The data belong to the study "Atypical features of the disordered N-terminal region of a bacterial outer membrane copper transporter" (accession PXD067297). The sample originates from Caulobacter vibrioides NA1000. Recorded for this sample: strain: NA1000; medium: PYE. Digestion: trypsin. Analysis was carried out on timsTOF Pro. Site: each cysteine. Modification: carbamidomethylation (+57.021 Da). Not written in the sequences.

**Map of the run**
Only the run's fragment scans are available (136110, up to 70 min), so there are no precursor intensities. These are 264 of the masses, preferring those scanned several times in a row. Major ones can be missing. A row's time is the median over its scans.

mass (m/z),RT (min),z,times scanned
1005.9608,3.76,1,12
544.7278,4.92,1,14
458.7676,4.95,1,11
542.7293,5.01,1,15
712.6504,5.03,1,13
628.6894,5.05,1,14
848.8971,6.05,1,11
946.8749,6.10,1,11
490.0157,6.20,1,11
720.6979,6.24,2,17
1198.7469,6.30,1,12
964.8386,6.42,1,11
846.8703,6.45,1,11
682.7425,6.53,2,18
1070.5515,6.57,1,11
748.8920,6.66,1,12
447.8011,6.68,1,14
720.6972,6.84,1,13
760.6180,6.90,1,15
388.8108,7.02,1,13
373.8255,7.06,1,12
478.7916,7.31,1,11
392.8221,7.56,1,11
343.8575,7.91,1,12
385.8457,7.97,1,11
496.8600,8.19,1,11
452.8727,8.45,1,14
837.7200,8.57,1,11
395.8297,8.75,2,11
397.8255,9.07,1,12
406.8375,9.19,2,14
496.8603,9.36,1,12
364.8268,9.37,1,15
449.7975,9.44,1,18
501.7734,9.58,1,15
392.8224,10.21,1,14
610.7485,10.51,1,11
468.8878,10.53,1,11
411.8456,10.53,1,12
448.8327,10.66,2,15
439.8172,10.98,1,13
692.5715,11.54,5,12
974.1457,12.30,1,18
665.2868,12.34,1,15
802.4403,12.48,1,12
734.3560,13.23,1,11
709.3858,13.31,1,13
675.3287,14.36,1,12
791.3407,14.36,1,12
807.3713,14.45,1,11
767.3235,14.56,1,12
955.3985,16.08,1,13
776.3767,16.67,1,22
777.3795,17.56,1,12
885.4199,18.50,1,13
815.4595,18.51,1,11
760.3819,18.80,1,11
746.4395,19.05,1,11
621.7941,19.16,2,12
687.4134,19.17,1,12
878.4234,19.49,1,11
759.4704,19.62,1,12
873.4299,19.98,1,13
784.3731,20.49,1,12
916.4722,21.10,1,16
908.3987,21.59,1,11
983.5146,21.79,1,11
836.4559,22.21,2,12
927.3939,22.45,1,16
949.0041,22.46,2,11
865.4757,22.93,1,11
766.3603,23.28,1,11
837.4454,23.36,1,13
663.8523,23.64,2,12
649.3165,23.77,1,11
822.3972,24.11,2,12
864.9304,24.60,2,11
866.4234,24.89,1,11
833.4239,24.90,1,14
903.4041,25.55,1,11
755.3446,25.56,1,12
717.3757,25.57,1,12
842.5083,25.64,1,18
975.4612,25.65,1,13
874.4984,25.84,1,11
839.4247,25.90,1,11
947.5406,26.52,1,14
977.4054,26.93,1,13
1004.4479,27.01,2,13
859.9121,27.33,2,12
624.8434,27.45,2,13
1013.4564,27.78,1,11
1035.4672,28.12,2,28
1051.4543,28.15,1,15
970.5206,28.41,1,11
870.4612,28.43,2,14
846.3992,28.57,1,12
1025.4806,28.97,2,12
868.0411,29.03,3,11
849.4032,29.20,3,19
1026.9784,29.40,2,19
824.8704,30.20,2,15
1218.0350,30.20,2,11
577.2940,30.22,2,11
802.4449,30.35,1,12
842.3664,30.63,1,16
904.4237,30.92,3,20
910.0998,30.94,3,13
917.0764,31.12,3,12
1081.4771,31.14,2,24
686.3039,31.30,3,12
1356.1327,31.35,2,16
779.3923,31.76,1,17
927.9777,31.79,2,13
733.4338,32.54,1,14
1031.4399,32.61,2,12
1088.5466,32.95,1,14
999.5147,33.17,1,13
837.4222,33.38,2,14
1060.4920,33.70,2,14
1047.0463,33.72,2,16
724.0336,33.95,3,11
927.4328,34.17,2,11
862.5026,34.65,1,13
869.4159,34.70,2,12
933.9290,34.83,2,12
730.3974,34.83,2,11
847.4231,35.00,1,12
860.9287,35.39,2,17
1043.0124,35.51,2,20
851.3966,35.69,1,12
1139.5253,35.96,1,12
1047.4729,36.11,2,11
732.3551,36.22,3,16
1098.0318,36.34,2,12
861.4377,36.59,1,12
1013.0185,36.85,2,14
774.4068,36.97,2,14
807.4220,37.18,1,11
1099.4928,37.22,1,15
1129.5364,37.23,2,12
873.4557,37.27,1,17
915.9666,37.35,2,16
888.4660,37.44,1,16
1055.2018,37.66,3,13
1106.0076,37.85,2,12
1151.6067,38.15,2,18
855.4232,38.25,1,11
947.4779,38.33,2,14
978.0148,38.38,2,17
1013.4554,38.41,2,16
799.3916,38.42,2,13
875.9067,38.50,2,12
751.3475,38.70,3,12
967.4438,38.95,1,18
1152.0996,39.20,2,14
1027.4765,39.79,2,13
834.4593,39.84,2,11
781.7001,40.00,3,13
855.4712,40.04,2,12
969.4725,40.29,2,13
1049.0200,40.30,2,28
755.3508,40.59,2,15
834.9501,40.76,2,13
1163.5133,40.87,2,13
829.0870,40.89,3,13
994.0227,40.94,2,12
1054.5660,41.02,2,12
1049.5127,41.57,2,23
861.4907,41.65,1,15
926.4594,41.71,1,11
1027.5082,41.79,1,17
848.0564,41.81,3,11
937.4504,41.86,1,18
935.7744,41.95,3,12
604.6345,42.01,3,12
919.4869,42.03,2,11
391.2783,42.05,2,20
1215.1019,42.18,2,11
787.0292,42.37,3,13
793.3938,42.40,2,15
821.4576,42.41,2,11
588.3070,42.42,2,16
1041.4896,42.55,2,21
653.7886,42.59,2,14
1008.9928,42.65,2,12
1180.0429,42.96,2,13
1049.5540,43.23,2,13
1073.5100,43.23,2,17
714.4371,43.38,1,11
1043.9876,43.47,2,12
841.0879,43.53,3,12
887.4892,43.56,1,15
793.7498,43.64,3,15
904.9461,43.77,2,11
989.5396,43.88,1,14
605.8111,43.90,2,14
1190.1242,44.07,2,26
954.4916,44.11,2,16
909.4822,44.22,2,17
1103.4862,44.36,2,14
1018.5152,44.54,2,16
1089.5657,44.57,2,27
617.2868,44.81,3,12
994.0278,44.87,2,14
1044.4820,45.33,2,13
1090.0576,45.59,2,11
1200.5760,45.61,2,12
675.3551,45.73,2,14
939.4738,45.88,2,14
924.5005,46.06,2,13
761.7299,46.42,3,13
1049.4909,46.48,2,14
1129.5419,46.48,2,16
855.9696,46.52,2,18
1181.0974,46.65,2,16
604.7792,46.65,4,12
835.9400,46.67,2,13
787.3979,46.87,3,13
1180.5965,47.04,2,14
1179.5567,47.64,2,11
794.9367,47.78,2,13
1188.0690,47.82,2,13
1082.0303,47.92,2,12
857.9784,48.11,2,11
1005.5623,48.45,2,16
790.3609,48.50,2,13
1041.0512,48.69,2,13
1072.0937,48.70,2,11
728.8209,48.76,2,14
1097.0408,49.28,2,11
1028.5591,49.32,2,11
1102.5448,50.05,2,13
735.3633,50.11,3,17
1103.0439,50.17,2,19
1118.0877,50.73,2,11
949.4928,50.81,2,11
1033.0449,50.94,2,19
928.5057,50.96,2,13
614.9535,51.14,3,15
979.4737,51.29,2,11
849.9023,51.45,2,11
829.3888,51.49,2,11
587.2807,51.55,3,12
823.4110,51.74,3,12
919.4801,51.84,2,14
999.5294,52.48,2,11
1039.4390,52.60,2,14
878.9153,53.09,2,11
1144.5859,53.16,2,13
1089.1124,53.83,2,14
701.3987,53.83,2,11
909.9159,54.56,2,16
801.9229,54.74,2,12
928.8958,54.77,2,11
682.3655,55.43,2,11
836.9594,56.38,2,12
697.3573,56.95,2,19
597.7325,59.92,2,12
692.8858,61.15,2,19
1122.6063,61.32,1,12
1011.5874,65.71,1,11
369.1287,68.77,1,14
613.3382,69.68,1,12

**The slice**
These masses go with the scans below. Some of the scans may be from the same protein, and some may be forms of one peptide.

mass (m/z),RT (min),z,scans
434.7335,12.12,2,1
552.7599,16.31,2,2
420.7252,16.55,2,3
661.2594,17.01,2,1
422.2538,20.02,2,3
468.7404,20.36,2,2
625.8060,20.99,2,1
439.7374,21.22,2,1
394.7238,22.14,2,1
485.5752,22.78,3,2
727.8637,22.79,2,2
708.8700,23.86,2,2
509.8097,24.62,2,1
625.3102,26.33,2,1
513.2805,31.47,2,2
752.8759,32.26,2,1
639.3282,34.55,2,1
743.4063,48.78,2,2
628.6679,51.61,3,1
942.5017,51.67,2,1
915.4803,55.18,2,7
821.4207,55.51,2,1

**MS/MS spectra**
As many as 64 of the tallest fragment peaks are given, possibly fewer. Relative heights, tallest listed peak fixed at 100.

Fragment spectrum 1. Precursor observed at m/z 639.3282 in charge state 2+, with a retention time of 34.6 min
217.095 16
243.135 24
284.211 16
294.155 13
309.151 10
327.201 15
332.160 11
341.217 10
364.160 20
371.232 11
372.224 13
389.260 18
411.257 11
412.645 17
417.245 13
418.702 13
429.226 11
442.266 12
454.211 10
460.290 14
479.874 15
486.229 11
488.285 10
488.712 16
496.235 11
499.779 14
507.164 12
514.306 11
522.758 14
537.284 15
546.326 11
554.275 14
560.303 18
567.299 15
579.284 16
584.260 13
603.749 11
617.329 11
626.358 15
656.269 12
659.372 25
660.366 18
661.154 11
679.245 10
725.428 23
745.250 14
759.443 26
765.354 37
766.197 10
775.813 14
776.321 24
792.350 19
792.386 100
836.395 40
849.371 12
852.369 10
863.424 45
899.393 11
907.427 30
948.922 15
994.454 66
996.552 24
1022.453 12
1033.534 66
Fragment annotation: 371.232: b4 | 418.702: y7++ | 442.266: b5 | 454.211: y8++ | 554.275: y10++ | 579.284: y4 | 765.354: y6 | 836.395: y7 | 907.427: y8 | 994.454: y9
Best hit: GLISAAADQFRE, probability 99%
Source protein: Polar localization protein TipN (tipN, A0A0H3C899)

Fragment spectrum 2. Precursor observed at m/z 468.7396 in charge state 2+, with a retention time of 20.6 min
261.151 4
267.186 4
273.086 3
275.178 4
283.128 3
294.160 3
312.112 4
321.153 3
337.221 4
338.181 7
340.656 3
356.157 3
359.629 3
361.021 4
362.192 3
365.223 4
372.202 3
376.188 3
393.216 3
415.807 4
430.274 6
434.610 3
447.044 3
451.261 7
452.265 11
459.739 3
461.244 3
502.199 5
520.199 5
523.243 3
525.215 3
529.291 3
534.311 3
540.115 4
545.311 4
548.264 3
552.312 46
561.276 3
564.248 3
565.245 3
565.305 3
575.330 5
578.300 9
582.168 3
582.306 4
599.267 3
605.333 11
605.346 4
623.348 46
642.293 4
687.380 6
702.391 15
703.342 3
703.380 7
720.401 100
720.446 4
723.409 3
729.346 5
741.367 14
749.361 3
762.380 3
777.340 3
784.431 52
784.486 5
Fragment annotation: 321.153: y2-NH3 | 338.181: y2 | 451.261: y3 | 459.739: precursor-H2O++ | 552.312: y4 | 623.348: y5 | 702.391: y6-H2O | 703.380: y6-NH3 | 720.401: y6
Best hit: SEPATLYR, probability 99%
Source protein: Membrane lipoprotein (CCNA_02406, A0A0H3CAD4)

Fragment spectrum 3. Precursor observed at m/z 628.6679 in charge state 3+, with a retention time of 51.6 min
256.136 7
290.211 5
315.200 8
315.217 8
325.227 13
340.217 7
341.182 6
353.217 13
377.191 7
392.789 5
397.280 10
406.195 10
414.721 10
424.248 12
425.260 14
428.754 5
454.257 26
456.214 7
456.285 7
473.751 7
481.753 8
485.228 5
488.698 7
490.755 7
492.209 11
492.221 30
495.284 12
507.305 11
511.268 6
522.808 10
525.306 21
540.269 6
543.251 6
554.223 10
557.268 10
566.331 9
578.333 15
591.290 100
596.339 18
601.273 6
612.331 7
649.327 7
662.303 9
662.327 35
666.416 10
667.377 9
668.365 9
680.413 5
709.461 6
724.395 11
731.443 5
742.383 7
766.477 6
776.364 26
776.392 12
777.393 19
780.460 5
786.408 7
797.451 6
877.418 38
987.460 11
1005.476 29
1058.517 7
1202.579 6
Fragment annotation: 341.182: int. TPAA | 353.217: int. PAAL | 377.191: y3 | 492.221: y4 | 591.290: y5 | 662.327: y6 | 666.416: b7 | 776.364: y7 | 777.393: y17-NH3++ | 877.418: y8 | 987.460: y10-H2O | 1005.476: y10
Best hit: LVTPAALAAAGATNAVDAMR, probability 90%
Source protein: Polar localization protein TipN (tipN, A0A0H3C899)

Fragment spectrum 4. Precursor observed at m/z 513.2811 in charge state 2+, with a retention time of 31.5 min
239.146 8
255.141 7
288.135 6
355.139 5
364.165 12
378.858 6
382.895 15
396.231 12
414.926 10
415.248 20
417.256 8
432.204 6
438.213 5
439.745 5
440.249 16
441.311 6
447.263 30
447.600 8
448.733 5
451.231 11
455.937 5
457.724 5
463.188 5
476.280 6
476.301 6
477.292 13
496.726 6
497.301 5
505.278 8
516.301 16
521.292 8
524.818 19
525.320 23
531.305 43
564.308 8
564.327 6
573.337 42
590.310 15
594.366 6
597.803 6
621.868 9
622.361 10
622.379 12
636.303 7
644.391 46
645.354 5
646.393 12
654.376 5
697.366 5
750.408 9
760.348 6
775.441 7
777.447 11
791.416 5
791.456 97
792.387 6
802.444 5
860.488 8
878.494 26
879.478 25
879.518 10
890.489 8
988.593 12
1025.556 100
Fragment annotation: 364.165: b3-H2O | 396.231: y6++ | 417.256: int. FIR | 439.745: y7++ | 531.305: y4 | 644.391: y5 | 791.456: y6 | 860.488: y7-H2O | 878.494: y7 | 1025.556: precursor
Best hit: FSFIRPMK, probability 95%
Source protein: MerR-family transcriptional regulator (CCNA_01434, A0A0H3C832)

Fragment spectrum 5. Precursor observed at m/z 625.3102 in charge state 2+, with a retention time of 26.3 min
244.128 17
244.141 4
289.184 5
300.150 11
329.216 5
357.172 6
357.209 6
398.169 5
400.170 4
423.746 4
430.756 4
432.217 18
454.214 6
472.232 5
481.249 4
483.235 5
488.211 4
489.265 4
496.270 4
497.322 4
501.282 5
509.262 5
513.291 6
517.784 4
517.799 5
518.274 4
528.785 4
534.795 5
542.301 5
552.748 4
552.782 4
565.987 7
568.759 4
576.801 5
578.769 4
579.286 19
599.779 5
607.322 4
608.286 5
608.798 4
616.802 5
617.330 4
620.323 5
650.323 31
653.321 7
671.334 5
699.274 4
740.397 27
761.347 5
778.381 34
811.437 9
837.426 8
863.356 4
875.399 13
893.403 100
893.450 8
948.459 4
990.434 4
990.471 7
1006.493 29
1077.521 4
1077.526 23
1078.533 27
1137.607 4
Fragment annotation: 244.128: b3 | 329.216: a4 | 357.172: int. IDQ | 357.209: b4 | 432.217: y3 | 472.232: b5 | 579.286: y4 | 616.802: precursor-NH3++ | 650.323: y5 | 653.321: b7-H2O | 671.334: b7 | 761.347: y6-NH3 | 778.381: y6 | 875.399: y7-H2O | 893.403: y7 | 1006.493: y8 | 1077.526: y9 | 1078.533: y9 isotope
Best hit: TAAIDQAFQER, probability 99%
Source protein: Polar localization protein TipN (tipN, A0A0H3C899)

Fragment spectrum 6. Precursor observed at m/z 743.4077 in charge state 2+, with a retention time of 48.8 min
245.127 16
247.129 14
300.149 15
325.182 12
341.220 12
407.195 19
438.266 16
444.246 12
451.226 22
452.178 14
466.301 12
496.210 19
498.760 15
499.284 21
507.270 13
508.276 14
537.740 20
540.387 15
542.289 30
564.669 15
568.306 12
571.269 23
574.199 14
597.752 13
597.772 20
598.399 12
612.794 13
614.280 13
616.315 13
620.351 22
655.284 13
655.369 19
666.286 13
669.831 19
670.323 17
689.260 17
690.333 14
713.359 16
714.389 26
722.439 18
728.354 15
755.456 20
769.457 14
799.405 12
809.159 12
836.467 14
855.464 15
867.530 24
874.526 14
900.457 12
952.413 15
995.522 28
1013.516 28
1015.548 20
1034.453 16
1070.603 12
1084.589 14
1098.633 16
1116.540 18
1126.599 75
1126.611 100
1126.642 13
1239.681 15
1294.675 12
Fragment annotation: 247.129: y2 | 799.405: b9 | 900.457: b10 | 995.522: b11-H2O | 1013.516: b11 | 1126.611: b12 | 1239.681: b13
Best hit: VGDTVAAGQTLLIVE, probability 70% / anything else, probability 30%
Source protein: Biotin carboxyl carrier protein of acetyl-CoA carboxylase (CCNA_01960, A0A0H3C9I8), if the peptide is right

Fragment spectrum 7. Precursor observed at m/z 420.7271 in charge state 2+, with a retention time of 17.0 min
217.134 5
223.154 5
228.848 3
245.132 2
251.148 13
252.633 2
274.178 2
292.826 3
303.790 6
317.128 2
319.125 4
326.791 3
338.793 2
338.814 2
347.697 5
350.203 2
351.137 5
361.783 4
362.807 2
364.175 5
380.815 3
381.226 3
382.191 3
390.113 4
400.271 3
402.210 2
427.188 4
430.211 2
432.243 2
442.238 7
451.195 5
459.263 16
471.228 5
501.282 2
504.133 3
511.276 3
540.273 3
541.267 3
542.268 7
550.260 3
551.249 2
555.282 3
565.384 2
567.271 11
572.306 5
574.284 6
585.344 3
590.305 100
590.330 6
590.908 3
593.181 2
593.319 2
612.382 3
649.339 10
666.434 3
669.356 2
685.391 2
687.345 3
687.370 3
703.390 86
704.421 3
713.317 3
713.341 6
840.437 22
Fragment annotation: 217.134: int. LM-CO | 223.154: a2 | 245.132: int. LM | 251.148: b2 | 317.128: int. MNA | 364.175: b3-H2O | 382.191: b3 | 430.211: int. LMNA | 442.238: y4-NH3 | 459.263: y4 | 567.271: b5 | 590.305: y5 | 703.390: y6
Best hit: HLMNAVR, probability 90%
Source protein: Polar localization protein TipN (tipN, A0A0H3C899)

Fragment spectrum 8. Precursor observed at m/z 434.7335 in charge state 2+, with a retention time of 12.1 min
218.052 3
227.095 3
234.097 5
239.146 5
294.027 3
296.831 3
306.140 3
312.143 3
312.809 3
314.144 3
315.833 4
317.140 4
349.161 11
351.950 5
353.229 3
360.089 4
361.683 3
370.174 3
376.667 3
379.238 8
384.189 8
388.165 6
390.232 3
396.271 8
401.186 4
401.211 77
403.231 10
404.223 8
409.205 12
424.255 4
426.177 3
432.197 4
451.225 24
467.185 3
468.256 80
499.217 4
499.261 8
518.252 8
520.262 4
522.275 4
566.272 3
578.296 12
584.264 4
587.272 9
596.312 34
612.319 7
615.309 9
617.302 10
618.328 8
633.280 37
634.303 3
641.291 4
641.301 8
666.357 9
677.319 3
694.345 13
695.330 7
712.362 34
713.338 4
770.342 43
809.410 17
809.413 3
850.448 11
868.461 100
Fragment annotation: 353.229: b3 | 384.189: y3-NH3 | 401.211: y3 | 409.205: int. PVDP | 451.225: b4-NH3 | 468.256: b4 | 499.217: y4-NH3 | 615.309: y5 | 666.357: a6 | 677.319: b6-NH3 | 694.345: b6 | 695.330: y6-NH3 | 712.362: y6 | 868.461: precursor
Best hit: RPVDPER, probability 95%
Source protein: Transcriptional repressor NrdR (nrdR, B8H533)

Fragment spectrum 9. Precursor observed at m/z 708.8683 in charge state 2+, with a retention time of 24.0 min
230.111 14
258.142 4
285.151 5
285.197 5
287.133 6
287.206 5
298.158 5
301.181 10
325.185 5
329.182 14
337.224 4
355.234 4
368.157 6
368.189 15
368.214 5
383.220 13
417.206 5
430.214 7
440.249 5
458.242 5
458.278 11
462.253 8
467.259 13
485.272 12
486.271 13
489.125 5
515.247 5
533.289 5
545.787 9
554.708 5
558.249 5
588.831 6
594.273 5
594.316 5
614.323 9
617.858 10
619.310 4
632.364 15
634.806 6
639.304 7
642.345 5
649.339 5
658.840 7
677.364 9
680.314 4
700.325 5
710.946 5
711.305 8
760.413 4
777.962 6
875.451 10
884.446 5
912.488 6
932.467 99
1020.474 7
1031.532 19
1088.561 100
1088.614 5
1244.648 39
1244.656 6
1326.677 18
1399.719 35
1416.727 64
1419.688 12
Fragment annotation: 230.111: b3 | 258.142: y2-H2O | 329.182: b4 | 368.189: b5-H2O | 462.253: y4 | 467.259: b6-H2O | 485.272: b6 | 533.289: y5 | 594.316: y12++ | 614.323: y13-NH3++ | 632.364: y6 | 639.304: b8-H2O | 649.339: y14-H2O++ | 760.413: y7 | 875.451: y8 | 884.446: b10 | 932.467: y9 | 1031.532: y10 | 1088.561: y11 | 1244.648: y13 | 1416.727: precursor
Best hit: TAGVGVGDQVASVEK, probability 99%
Source protein: Polar localization protein TipN (tipN, A0A0H3C899)

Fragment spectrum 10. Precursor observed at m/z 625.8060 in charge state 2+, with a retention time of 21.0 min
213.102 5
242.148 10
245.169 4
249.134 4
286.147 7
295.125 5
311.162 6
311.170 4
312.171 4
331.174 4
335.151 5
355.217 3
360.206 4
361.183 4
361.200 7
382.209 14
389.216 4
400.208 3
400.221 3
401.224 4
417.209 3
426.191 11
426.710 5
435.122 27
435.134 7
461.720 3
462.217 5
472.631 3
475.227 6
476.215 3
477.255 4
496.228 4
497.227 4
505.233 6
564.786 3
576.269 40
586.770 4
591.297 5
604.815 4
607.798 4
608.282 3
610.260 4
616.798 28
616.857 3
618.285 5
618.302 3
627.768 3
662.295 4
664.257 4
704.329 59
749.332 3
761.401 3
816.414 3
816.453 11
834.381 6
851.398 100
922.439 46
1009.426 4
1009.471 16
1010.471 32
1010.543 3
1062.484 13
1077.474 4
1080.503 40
Fragment annotation: 242.148: b3 | 311.170: b4-H2O | 360.206: y3 | 382.209: b5-H2O | 400.221: b5 | 461.720: y8++ | 475.227: y4 | 496.228: y9-H2O++ | 505.233: y9++ | 576.269: y5 | 616.798: precursor-H2O++ | 704.329: y6 | 834.381: y7-NH3 | 851.398: y7 | 922.439: y8 | 1009.471: y9 | 1062.484: y10-H2O | 1080.503: y10
Best hit: AVASAFQTDQGR, probability 99%
Source protein: Membrane lipoprotein (CCNA_02406, A0A0H3CAD4)

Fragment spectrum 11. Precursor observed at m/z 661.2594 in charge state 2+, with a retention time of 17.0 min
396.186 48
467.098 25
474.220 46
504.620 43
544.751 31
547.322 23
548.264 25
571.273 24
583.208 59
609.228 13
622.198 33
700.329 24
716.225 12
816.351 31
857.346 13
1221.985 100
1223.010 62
Fragment annotation: 571.273: y5 | 622.198: b5 | 700.329: y6
Best hit: FDDEDEPPSDR, probability 60% / anything else, probability 40%
Source protein: Polar localization protein TipN (tipN, A0A0H3C899), if the peptide is right

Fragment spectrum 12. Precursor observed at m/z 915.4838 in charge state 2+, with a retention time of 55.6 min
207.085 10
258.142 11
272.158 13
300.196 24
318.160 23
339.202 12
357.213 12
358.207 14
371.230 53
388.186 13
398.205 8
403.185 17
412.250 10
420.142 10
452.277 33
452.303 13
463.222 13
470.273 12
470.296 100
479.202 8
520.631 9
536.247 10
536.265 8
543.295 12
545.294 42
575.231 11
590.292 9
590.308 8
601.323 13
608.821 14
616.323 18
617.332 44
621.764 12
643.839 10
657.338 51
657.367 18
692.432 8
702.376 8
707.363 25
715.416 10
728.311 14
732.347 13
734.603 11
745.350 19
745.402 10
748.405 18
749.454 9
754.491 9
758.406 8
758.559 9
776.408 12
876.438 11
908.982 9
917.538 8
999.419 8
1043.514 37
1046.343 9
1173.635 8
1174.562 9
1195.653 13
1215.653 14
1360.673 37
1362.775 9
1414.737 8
Fragment annotation: 258.142: b3 | 272.158: int. SAI | 318.160: y3 | 371.230: b4 | 470.296: b5 | 545.294: y5 | 616.323: y6 | 1174.562: y11-H2O | 1360.673: y13
Best hit: VSAIVPAYDQAVAQVLGE, probability 75% / anything else, probability 25%
Source protein: Membrane lipoprotein (CCNA_02406, A0A0H3CAD4), if the peptide is right

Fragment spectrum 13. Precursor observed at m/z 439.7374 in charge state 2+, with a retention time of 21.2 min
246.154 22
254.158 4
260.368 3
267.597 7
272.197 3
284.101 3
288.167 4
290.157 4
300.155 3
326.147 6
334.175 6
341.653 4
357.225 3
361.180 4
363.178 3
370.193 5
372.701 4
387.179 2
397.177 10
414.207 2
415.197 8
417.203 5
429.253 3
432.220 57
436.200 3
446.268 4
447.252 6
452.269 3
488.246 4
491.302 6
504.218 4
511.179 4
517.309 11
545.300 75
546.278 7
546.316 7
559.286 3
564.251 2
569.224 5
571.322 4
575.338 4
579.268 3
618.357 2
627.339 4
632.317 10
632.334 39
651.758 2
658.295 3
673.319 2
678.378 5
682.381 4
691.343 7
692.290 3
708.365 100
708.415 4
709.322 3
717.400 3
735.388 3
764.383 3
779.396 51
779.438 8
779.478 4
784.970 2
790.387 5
Fragment annotation: 246.154: y2 | 300.155: int. IAD | 334.175: b3 | 361.180: y3 | 414.207: y4-H2O | 415.197: y4-NH3 | 429.253: b4-H2O | 432.220: y4 | 447.252: b4 | 545.300: y5 | 691.343: y6-NH3 | 708.365: y6 | 779.396: y7
Best hit: VAYIADAR, probability 99%
Source protein: Membrane lipoprotein (CCNA_02406, A0A0H3CAD4)

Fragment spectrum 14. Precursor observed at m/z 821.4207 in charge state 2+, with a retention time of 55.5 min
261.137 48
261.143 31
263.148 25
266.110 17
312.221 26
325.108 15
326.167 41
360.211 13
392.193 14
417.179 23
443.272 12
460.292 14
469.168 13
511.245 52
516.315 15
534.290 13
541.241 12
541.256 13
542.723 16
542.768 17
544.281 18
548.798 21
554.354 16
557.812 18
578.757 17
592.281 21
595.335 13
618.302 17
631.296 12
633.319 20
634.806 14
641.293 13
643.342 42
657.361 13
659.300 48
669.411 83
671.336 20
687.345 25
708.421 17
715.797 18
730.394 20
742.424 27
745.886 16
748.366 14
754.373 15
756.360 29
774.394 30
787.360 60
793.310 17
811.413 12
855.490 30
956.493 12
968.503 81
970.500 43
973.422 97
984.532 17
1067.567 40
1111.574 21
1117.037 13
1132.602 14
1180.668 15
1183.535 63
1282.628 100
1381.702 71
Fragment annotation: 261.143: y2 | 326.167: int. PVE | 360.211: y3 | 511.245: b5 | 554.354: y5-H2O | 659.300: int. PVEFGE | 669.411: y6 | 787.360: b7 | 973.422: b9 | 984.532: y9-H2O | 1282.628: b12 | 1381.702: b13
Best hit: DAQPVEFGEPLVVIE, probability 80% / anything else, probability 20%
Source protein: Biotin carboxyl carrier protein of acetyl-CoA carboxylase (CCNA_01960, A0A0H3C9I8), if the peptide is right

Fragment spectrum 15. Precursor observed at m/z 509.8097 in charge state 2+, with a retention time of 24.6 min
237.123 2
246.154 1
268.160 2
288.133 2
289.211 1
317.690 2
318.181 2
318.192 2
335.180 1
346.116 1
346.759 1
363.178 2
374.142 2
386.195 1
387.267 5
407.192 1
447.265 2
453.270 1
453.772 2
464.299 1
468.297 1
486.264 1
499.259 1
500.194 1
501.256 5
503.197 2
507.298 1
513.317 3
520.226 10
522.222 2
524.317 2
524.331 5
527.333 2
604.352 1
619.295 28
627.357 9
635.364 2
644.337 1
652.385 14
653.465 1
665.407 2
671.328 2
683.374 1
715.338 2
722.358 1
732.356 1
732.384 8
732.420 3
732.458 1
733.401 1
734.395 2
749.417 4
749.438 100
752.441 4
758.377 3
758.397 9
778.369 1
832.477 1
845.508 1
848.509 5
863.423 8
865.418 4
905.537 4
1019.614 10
Fragment annotation: 318.181: y5-NH3++ | 363.178: int. PQH | 387.267: y3 | 453.270: y8++ | 453.772: y8++ isotope | 507.298: y4-NH3 | 524.331: y4 | 635.364: y5-NH3 | 652.385: y5 | 732.420: y6-NH3 | 749.438: y6 | 848.509: y7 | 905.537: y8
Best hit: LGVPQHVLR, probability 99%
Source protein: MerR-family transcriptional regulator (CCNA_01434, A0A0H3C832)

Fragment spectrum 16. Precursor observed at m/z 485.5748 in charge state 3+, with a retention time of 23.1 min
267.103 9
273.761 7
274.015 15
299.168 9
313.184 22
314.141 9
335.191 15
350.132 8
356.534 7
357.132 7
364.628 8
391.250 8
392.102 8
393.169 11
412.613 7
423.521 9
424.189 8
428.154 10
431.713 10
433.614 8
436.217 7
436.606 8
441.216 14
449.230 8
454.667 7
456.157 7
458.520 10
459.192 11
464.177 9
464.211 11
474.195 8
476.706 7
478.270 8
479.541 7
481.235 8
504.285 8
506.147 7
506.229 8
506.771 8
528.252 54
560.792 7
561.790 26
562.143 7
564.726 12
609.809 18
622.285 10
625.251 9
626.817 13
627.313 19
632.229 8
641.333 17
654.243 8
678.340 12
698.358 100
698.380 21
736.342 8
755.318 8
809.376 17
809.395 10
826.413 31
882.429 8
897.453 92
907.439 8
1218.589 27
Fragment annotation: 299.168: int. QGL | 313.184: int. QLA | 424.189: y3-NH3 | 428.154: b4-NH3 | 441.216: y3 | 449.230: y8++ | 528.252: y4 | 560.792: y10-H2O++ | 626.817: y11++ | 627.313: y11++ isotope | 641.333: y5 | 698.358: y6 | 809.395: y7-NH3 | 826.413: y7 | 897.453: y8
Best hit: MANQLAQGLSHER, probability 99%
Source protein: Polar localization protein TipN (tipN, A0A0H3C899)

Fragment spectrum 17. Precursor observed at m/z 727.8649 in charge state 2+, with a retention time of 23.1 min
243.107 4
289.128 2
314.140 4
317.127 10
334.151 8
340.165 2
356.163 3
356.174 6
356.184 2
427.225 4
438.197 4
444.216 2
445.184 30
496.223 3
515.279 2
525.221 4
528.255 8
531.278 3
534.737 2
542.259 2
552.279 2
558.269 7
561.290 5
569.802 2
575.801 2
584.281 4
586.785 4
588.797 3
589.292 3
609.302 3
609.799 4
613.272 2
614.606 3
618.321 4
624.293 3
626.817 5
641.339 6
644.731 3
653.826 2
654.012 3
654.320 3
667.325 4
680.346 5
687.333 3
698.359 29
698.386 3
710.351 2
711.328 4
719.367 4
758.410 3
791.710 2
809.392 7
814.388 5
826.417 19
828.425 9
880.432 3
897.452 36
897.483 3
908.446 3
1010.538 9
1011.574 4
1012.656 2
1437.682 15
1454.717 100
The same neutral mass as scan 16, in a different charge state and at about the same time. Shared peaks include that scan's y4, y5, y6, y7, y8 and y11++.
Fragment annotation: 243.107: int. NQ | 317.127: b3 | 445.184: b4 | 528.255: y4 | 558.269: b5 | 561.290: y10-NH3++ | 569.802: y10++ | 626.817: y11++ | 641.339: y5 | 653.826: y12-NH3++ | 680.346: y6-H2O | 698.359: y6 | 809.392: y7-NH3 | 814.388: b8 | 826.417: y7 | 880.432: y8-NH3 | 897.452: y8 | 1010.538: y9 | 1454.717: precursor
Best hit: MANQLAQGLSHER, probability 99%
Source protein: Polar localization protein TipN (tipN, A0A0H3C899)

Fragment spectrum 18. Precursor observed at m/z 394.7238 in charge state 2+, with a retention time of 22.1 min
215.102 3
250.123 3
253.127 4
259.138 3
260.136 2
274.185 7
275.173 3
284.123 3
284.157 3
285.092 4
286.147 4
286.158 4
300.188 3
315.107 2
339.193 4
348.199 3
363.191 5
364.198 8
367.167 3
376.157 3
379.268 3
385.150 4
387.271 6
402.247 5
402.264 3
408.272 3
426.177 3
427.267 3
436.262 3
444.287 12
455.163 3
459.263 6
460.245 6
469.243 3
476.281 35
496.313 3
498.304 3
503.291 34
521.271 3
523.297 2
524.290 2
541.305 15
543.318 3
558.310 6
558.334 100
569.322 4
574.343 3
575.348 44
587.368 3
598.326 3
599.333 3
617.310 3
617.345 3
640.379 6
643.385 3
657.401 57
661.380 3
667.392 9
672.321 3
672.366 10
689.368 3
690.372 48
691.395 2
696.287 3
Fragment annotation: 274.185: y2 | 385.150: b4-NH3 | 387.271: y3 | 427.267: y4-NH3 | 444.287: y4 | 541.305: y5-NH3 | 558.334: y5 | 640.379: y6-NH3 | 657.401: y6
Best hit: MVNGIVR, probability 98%
Source protein: Transcriptional repressor NrdR (nrdR, B8H533)

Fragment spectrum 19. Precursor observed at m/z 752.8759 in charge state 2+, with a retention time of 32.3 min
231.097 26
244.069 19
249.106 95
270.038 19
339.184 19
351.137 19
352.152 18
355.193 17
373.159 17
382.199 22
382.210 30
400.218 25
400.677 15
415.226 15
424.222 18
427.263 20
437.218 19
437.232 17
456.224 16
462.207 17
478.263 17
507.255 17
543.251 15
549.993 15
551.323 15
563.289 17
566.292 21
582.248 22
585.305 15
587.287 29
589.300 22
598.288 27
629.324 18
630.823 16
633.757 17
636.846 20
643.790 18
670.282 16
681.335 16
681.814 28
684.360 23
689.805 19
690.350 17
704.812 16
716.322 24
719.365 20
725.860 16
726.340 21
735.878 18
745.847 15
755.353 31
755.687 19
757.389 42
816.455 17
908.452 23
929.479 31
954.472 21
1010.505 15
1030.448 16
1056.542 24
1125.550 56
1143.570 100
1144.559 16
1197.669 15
Fragment annotation: 231.097: y2-H2O | 249.106: y2 | 382.210: b4-H2O | 400.218: b4 | 1056.542: b10 | 1125.550: b11-H2O | 1143.570: b11
Best hit: ALQSIDQTAQSITE, probability 65% / anything else, probability 35%
Source protein: ABC membrane transporter, periplasmic component (CCNA_02405, A0A0H3C9P7), if the peptide is right

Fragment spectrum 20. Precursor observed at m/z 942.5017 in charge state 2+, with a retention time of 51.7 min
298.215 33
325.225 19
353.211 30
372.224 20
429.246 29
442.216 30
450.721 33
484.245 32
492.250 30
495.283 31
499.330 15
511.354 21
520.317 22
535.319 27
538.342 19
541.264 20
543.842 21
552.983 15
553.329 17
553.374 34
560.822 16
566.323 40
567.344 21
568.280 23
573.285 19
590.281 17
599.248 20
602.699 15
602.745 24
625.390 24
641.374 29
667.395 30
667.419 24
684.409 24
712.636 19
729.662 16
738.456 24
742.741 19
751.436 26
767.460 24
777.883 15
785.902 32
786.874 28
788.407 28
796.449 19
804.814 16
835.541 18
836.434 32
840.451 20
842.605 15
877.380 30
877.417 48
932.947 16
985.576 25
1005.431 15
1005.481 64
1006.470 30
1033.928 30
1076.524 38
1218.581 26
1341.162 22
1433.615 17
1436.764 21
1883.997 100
Fragment annotation: 535.319: b6-H2O | 553.329: b6 | 573.285: y5-H2O | 785.902: y17++ | 836.434: y18++ | 877.417: y8 | 1005.481: y10 | 1076.524: y11 | 1218.581: y13 | 1883.997: precursor
Best hit: LVTPAALAAAGATNAVDAMR, probability 90%
Source protein: Polar localization protein TipN (tipN, A0A0H3C899)

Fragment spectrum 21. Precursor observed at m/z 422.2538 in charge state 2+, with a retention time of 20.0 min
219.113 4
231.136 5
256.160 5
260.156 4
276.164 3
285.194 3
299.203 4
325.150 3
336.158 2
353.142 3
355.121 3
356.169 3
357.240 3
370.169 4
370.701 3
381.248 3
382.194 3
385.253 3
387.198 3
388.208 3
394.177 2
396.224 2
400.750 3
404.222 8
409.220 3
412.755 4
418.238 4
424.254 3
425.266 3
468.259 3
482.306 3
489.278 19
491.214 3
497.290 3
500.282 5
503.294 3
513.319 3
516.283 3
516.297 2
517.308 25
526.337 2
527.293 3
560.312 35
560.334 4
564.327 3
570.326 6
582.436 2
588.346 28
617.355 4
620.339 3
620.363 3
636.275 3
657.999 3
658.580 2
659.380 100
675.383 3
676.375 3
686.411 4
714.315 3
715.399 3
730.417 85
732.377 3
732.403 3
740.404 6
Fragment annotation: 276.164: y2 | 387.198: y3-NH3 | 404.222: y3 | 500.282: y4-NH3 | 517.308: y4 | 570.326: y5-H2O | 588.346: y5 | 659.380: y6 | 730.417: y7
Best hit: IAAALQTR, probability 99%
Source protein: Polar localization protein TipN (tipN, A0A0H3C899)

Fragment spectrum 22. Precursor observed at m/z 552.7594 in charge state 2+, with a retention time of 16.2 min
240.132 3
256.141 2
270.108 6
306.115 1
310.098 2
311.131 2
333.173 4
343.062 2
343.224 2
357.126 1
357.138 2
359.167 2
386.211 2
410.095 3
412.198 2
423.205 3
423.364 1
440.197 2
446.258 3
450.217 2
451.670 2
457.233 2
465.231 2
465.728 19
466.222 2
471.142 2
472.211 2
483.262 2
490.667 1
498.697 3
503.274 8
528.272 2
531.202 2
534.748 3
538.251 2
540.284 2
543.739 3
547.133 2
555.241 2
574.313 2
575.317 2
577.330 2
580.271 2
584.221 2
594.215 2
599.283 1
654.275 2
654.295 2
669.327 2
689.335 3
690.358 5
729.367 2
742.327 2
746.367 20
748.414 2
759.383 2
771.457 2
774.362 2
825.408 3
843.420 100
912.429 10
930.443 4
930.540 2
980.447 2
Fragment annotation: 270.108: int. PGD | 333.173: y3 | 357.138: int. SPGD | 446.258: y4 | 465.728: y10++ | 503.274: y5 | 531.202: b6 | 574.313: y6 | 584.221: b7-H2O | 689.335: y7 | 746.367: y8 | 825.408: y9-H2O | 843.420: y9 | 912.429: y10-H2O | 930.443: y10
Best hit: SSSPGDAGLGEK, probability 99%
Source protein: Polar localization protein TipN (tipN, A0A0H3C899)

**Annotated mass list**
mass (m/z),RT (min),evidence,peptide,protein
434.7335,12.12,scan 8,RPVDPER,nrdR
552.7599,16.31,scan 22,SSSPGDAGLGEK,tipN
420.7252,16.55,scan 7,HLMNAVR,tipN
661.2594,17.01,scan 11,FDDEDEPPSDR (uncertain),"tipN, if the peptide is right"
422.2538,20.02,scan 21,IAAALQTR,tipN
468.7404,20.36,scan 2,SEPATLYR,Membrane lipoprotein (A0A0H3CAD4)
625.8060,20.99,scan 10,AVASAFQTDQGR,Membrane lipoprotein (A0A0H3CAD4)
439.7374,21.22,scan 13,VAYIADAR,Membrane lipoprotein (A0A0H3CAD4)
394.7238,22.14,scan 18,MVNGIVR,nrdR
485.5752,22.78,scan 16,MANQLAQGLSHER,tipN
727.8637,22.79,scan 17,MANQLAQGLSHER,tipN
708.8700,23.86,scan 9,TAGVGVGDQVASVEK,tipN
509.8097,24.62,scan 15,LGVPQHVLR,MerR-family transcriptional regulator (A0A0H3C832)
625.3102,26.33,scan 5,TAAIDQAFQER,tipN
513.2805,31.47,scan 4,FSFIRPMK,MerR-family transcriptional regulator (A0A0H3C832)
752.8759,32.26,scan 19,ALQSIDQTAQSITE (uncertain),"ABC membrane transporter, periplasmic component (A0A0H3C9P7), if the peptide is right"
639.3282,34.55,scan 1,GLISAAADQFRE,tipN
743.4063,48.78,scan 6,VGDTVAAGQTLLIVE (uncertain),"Biotin carboxyl carrier protein of acetyl-CoA carboxylase (A0A0H3C9I8), if the peptide is right"
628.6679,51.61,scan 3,LVTPAALAAAGATNAVDAMR,tipN
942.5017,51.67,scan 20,LVTPAALAAAGATNAVDAMR,tipN
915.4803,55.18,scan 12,VSAIVPAYDQAVAQVLGE (uncertain),"Membrane lipoprotein (A0A0H3CAD4), if the peptide is right"
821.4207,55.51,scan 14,DAQPVEFGEPLVVIE (uncertain),"Biotin carboxyl carrier protein of acetyl-CoA carboxylase (A0A0H3C9I8), if the peptide is right"

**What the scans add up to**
- Scans 1, 3, 5, 7, 9, 16, 17, 20, 21 and 22: 8 peptides of Polar localization protein TipN (tipN, A0A0H3C899). These scans cover residues 224-243, 284-296, 376-390, 451-462, 625-631, 637-647, 759-770 and 794-801 of its 882 residues. Scan 11 may belong here too.
- Scans 2, 10 and 13: 3 peptides of Membrane lipoprotein (CCNA_02406, A0A0H3CAD4). These scans cover residues 35-42, 85-92 and 104-115 of its 216 residues. Scan 12 may belong here too.
- Scans 4 and 15: 2 peptides of MerR-family transcriptional regulator (CCNA_01434, A0A0H3C832). These scans cover residues 18-26 and 32-39 of its 141 residues.
- Scans 8 and 18: 2 peptides of Transcriptional repressor NrdR (nrdR, B8H533). These scans cover residues 77-83 and 87-93 of its 157 residues.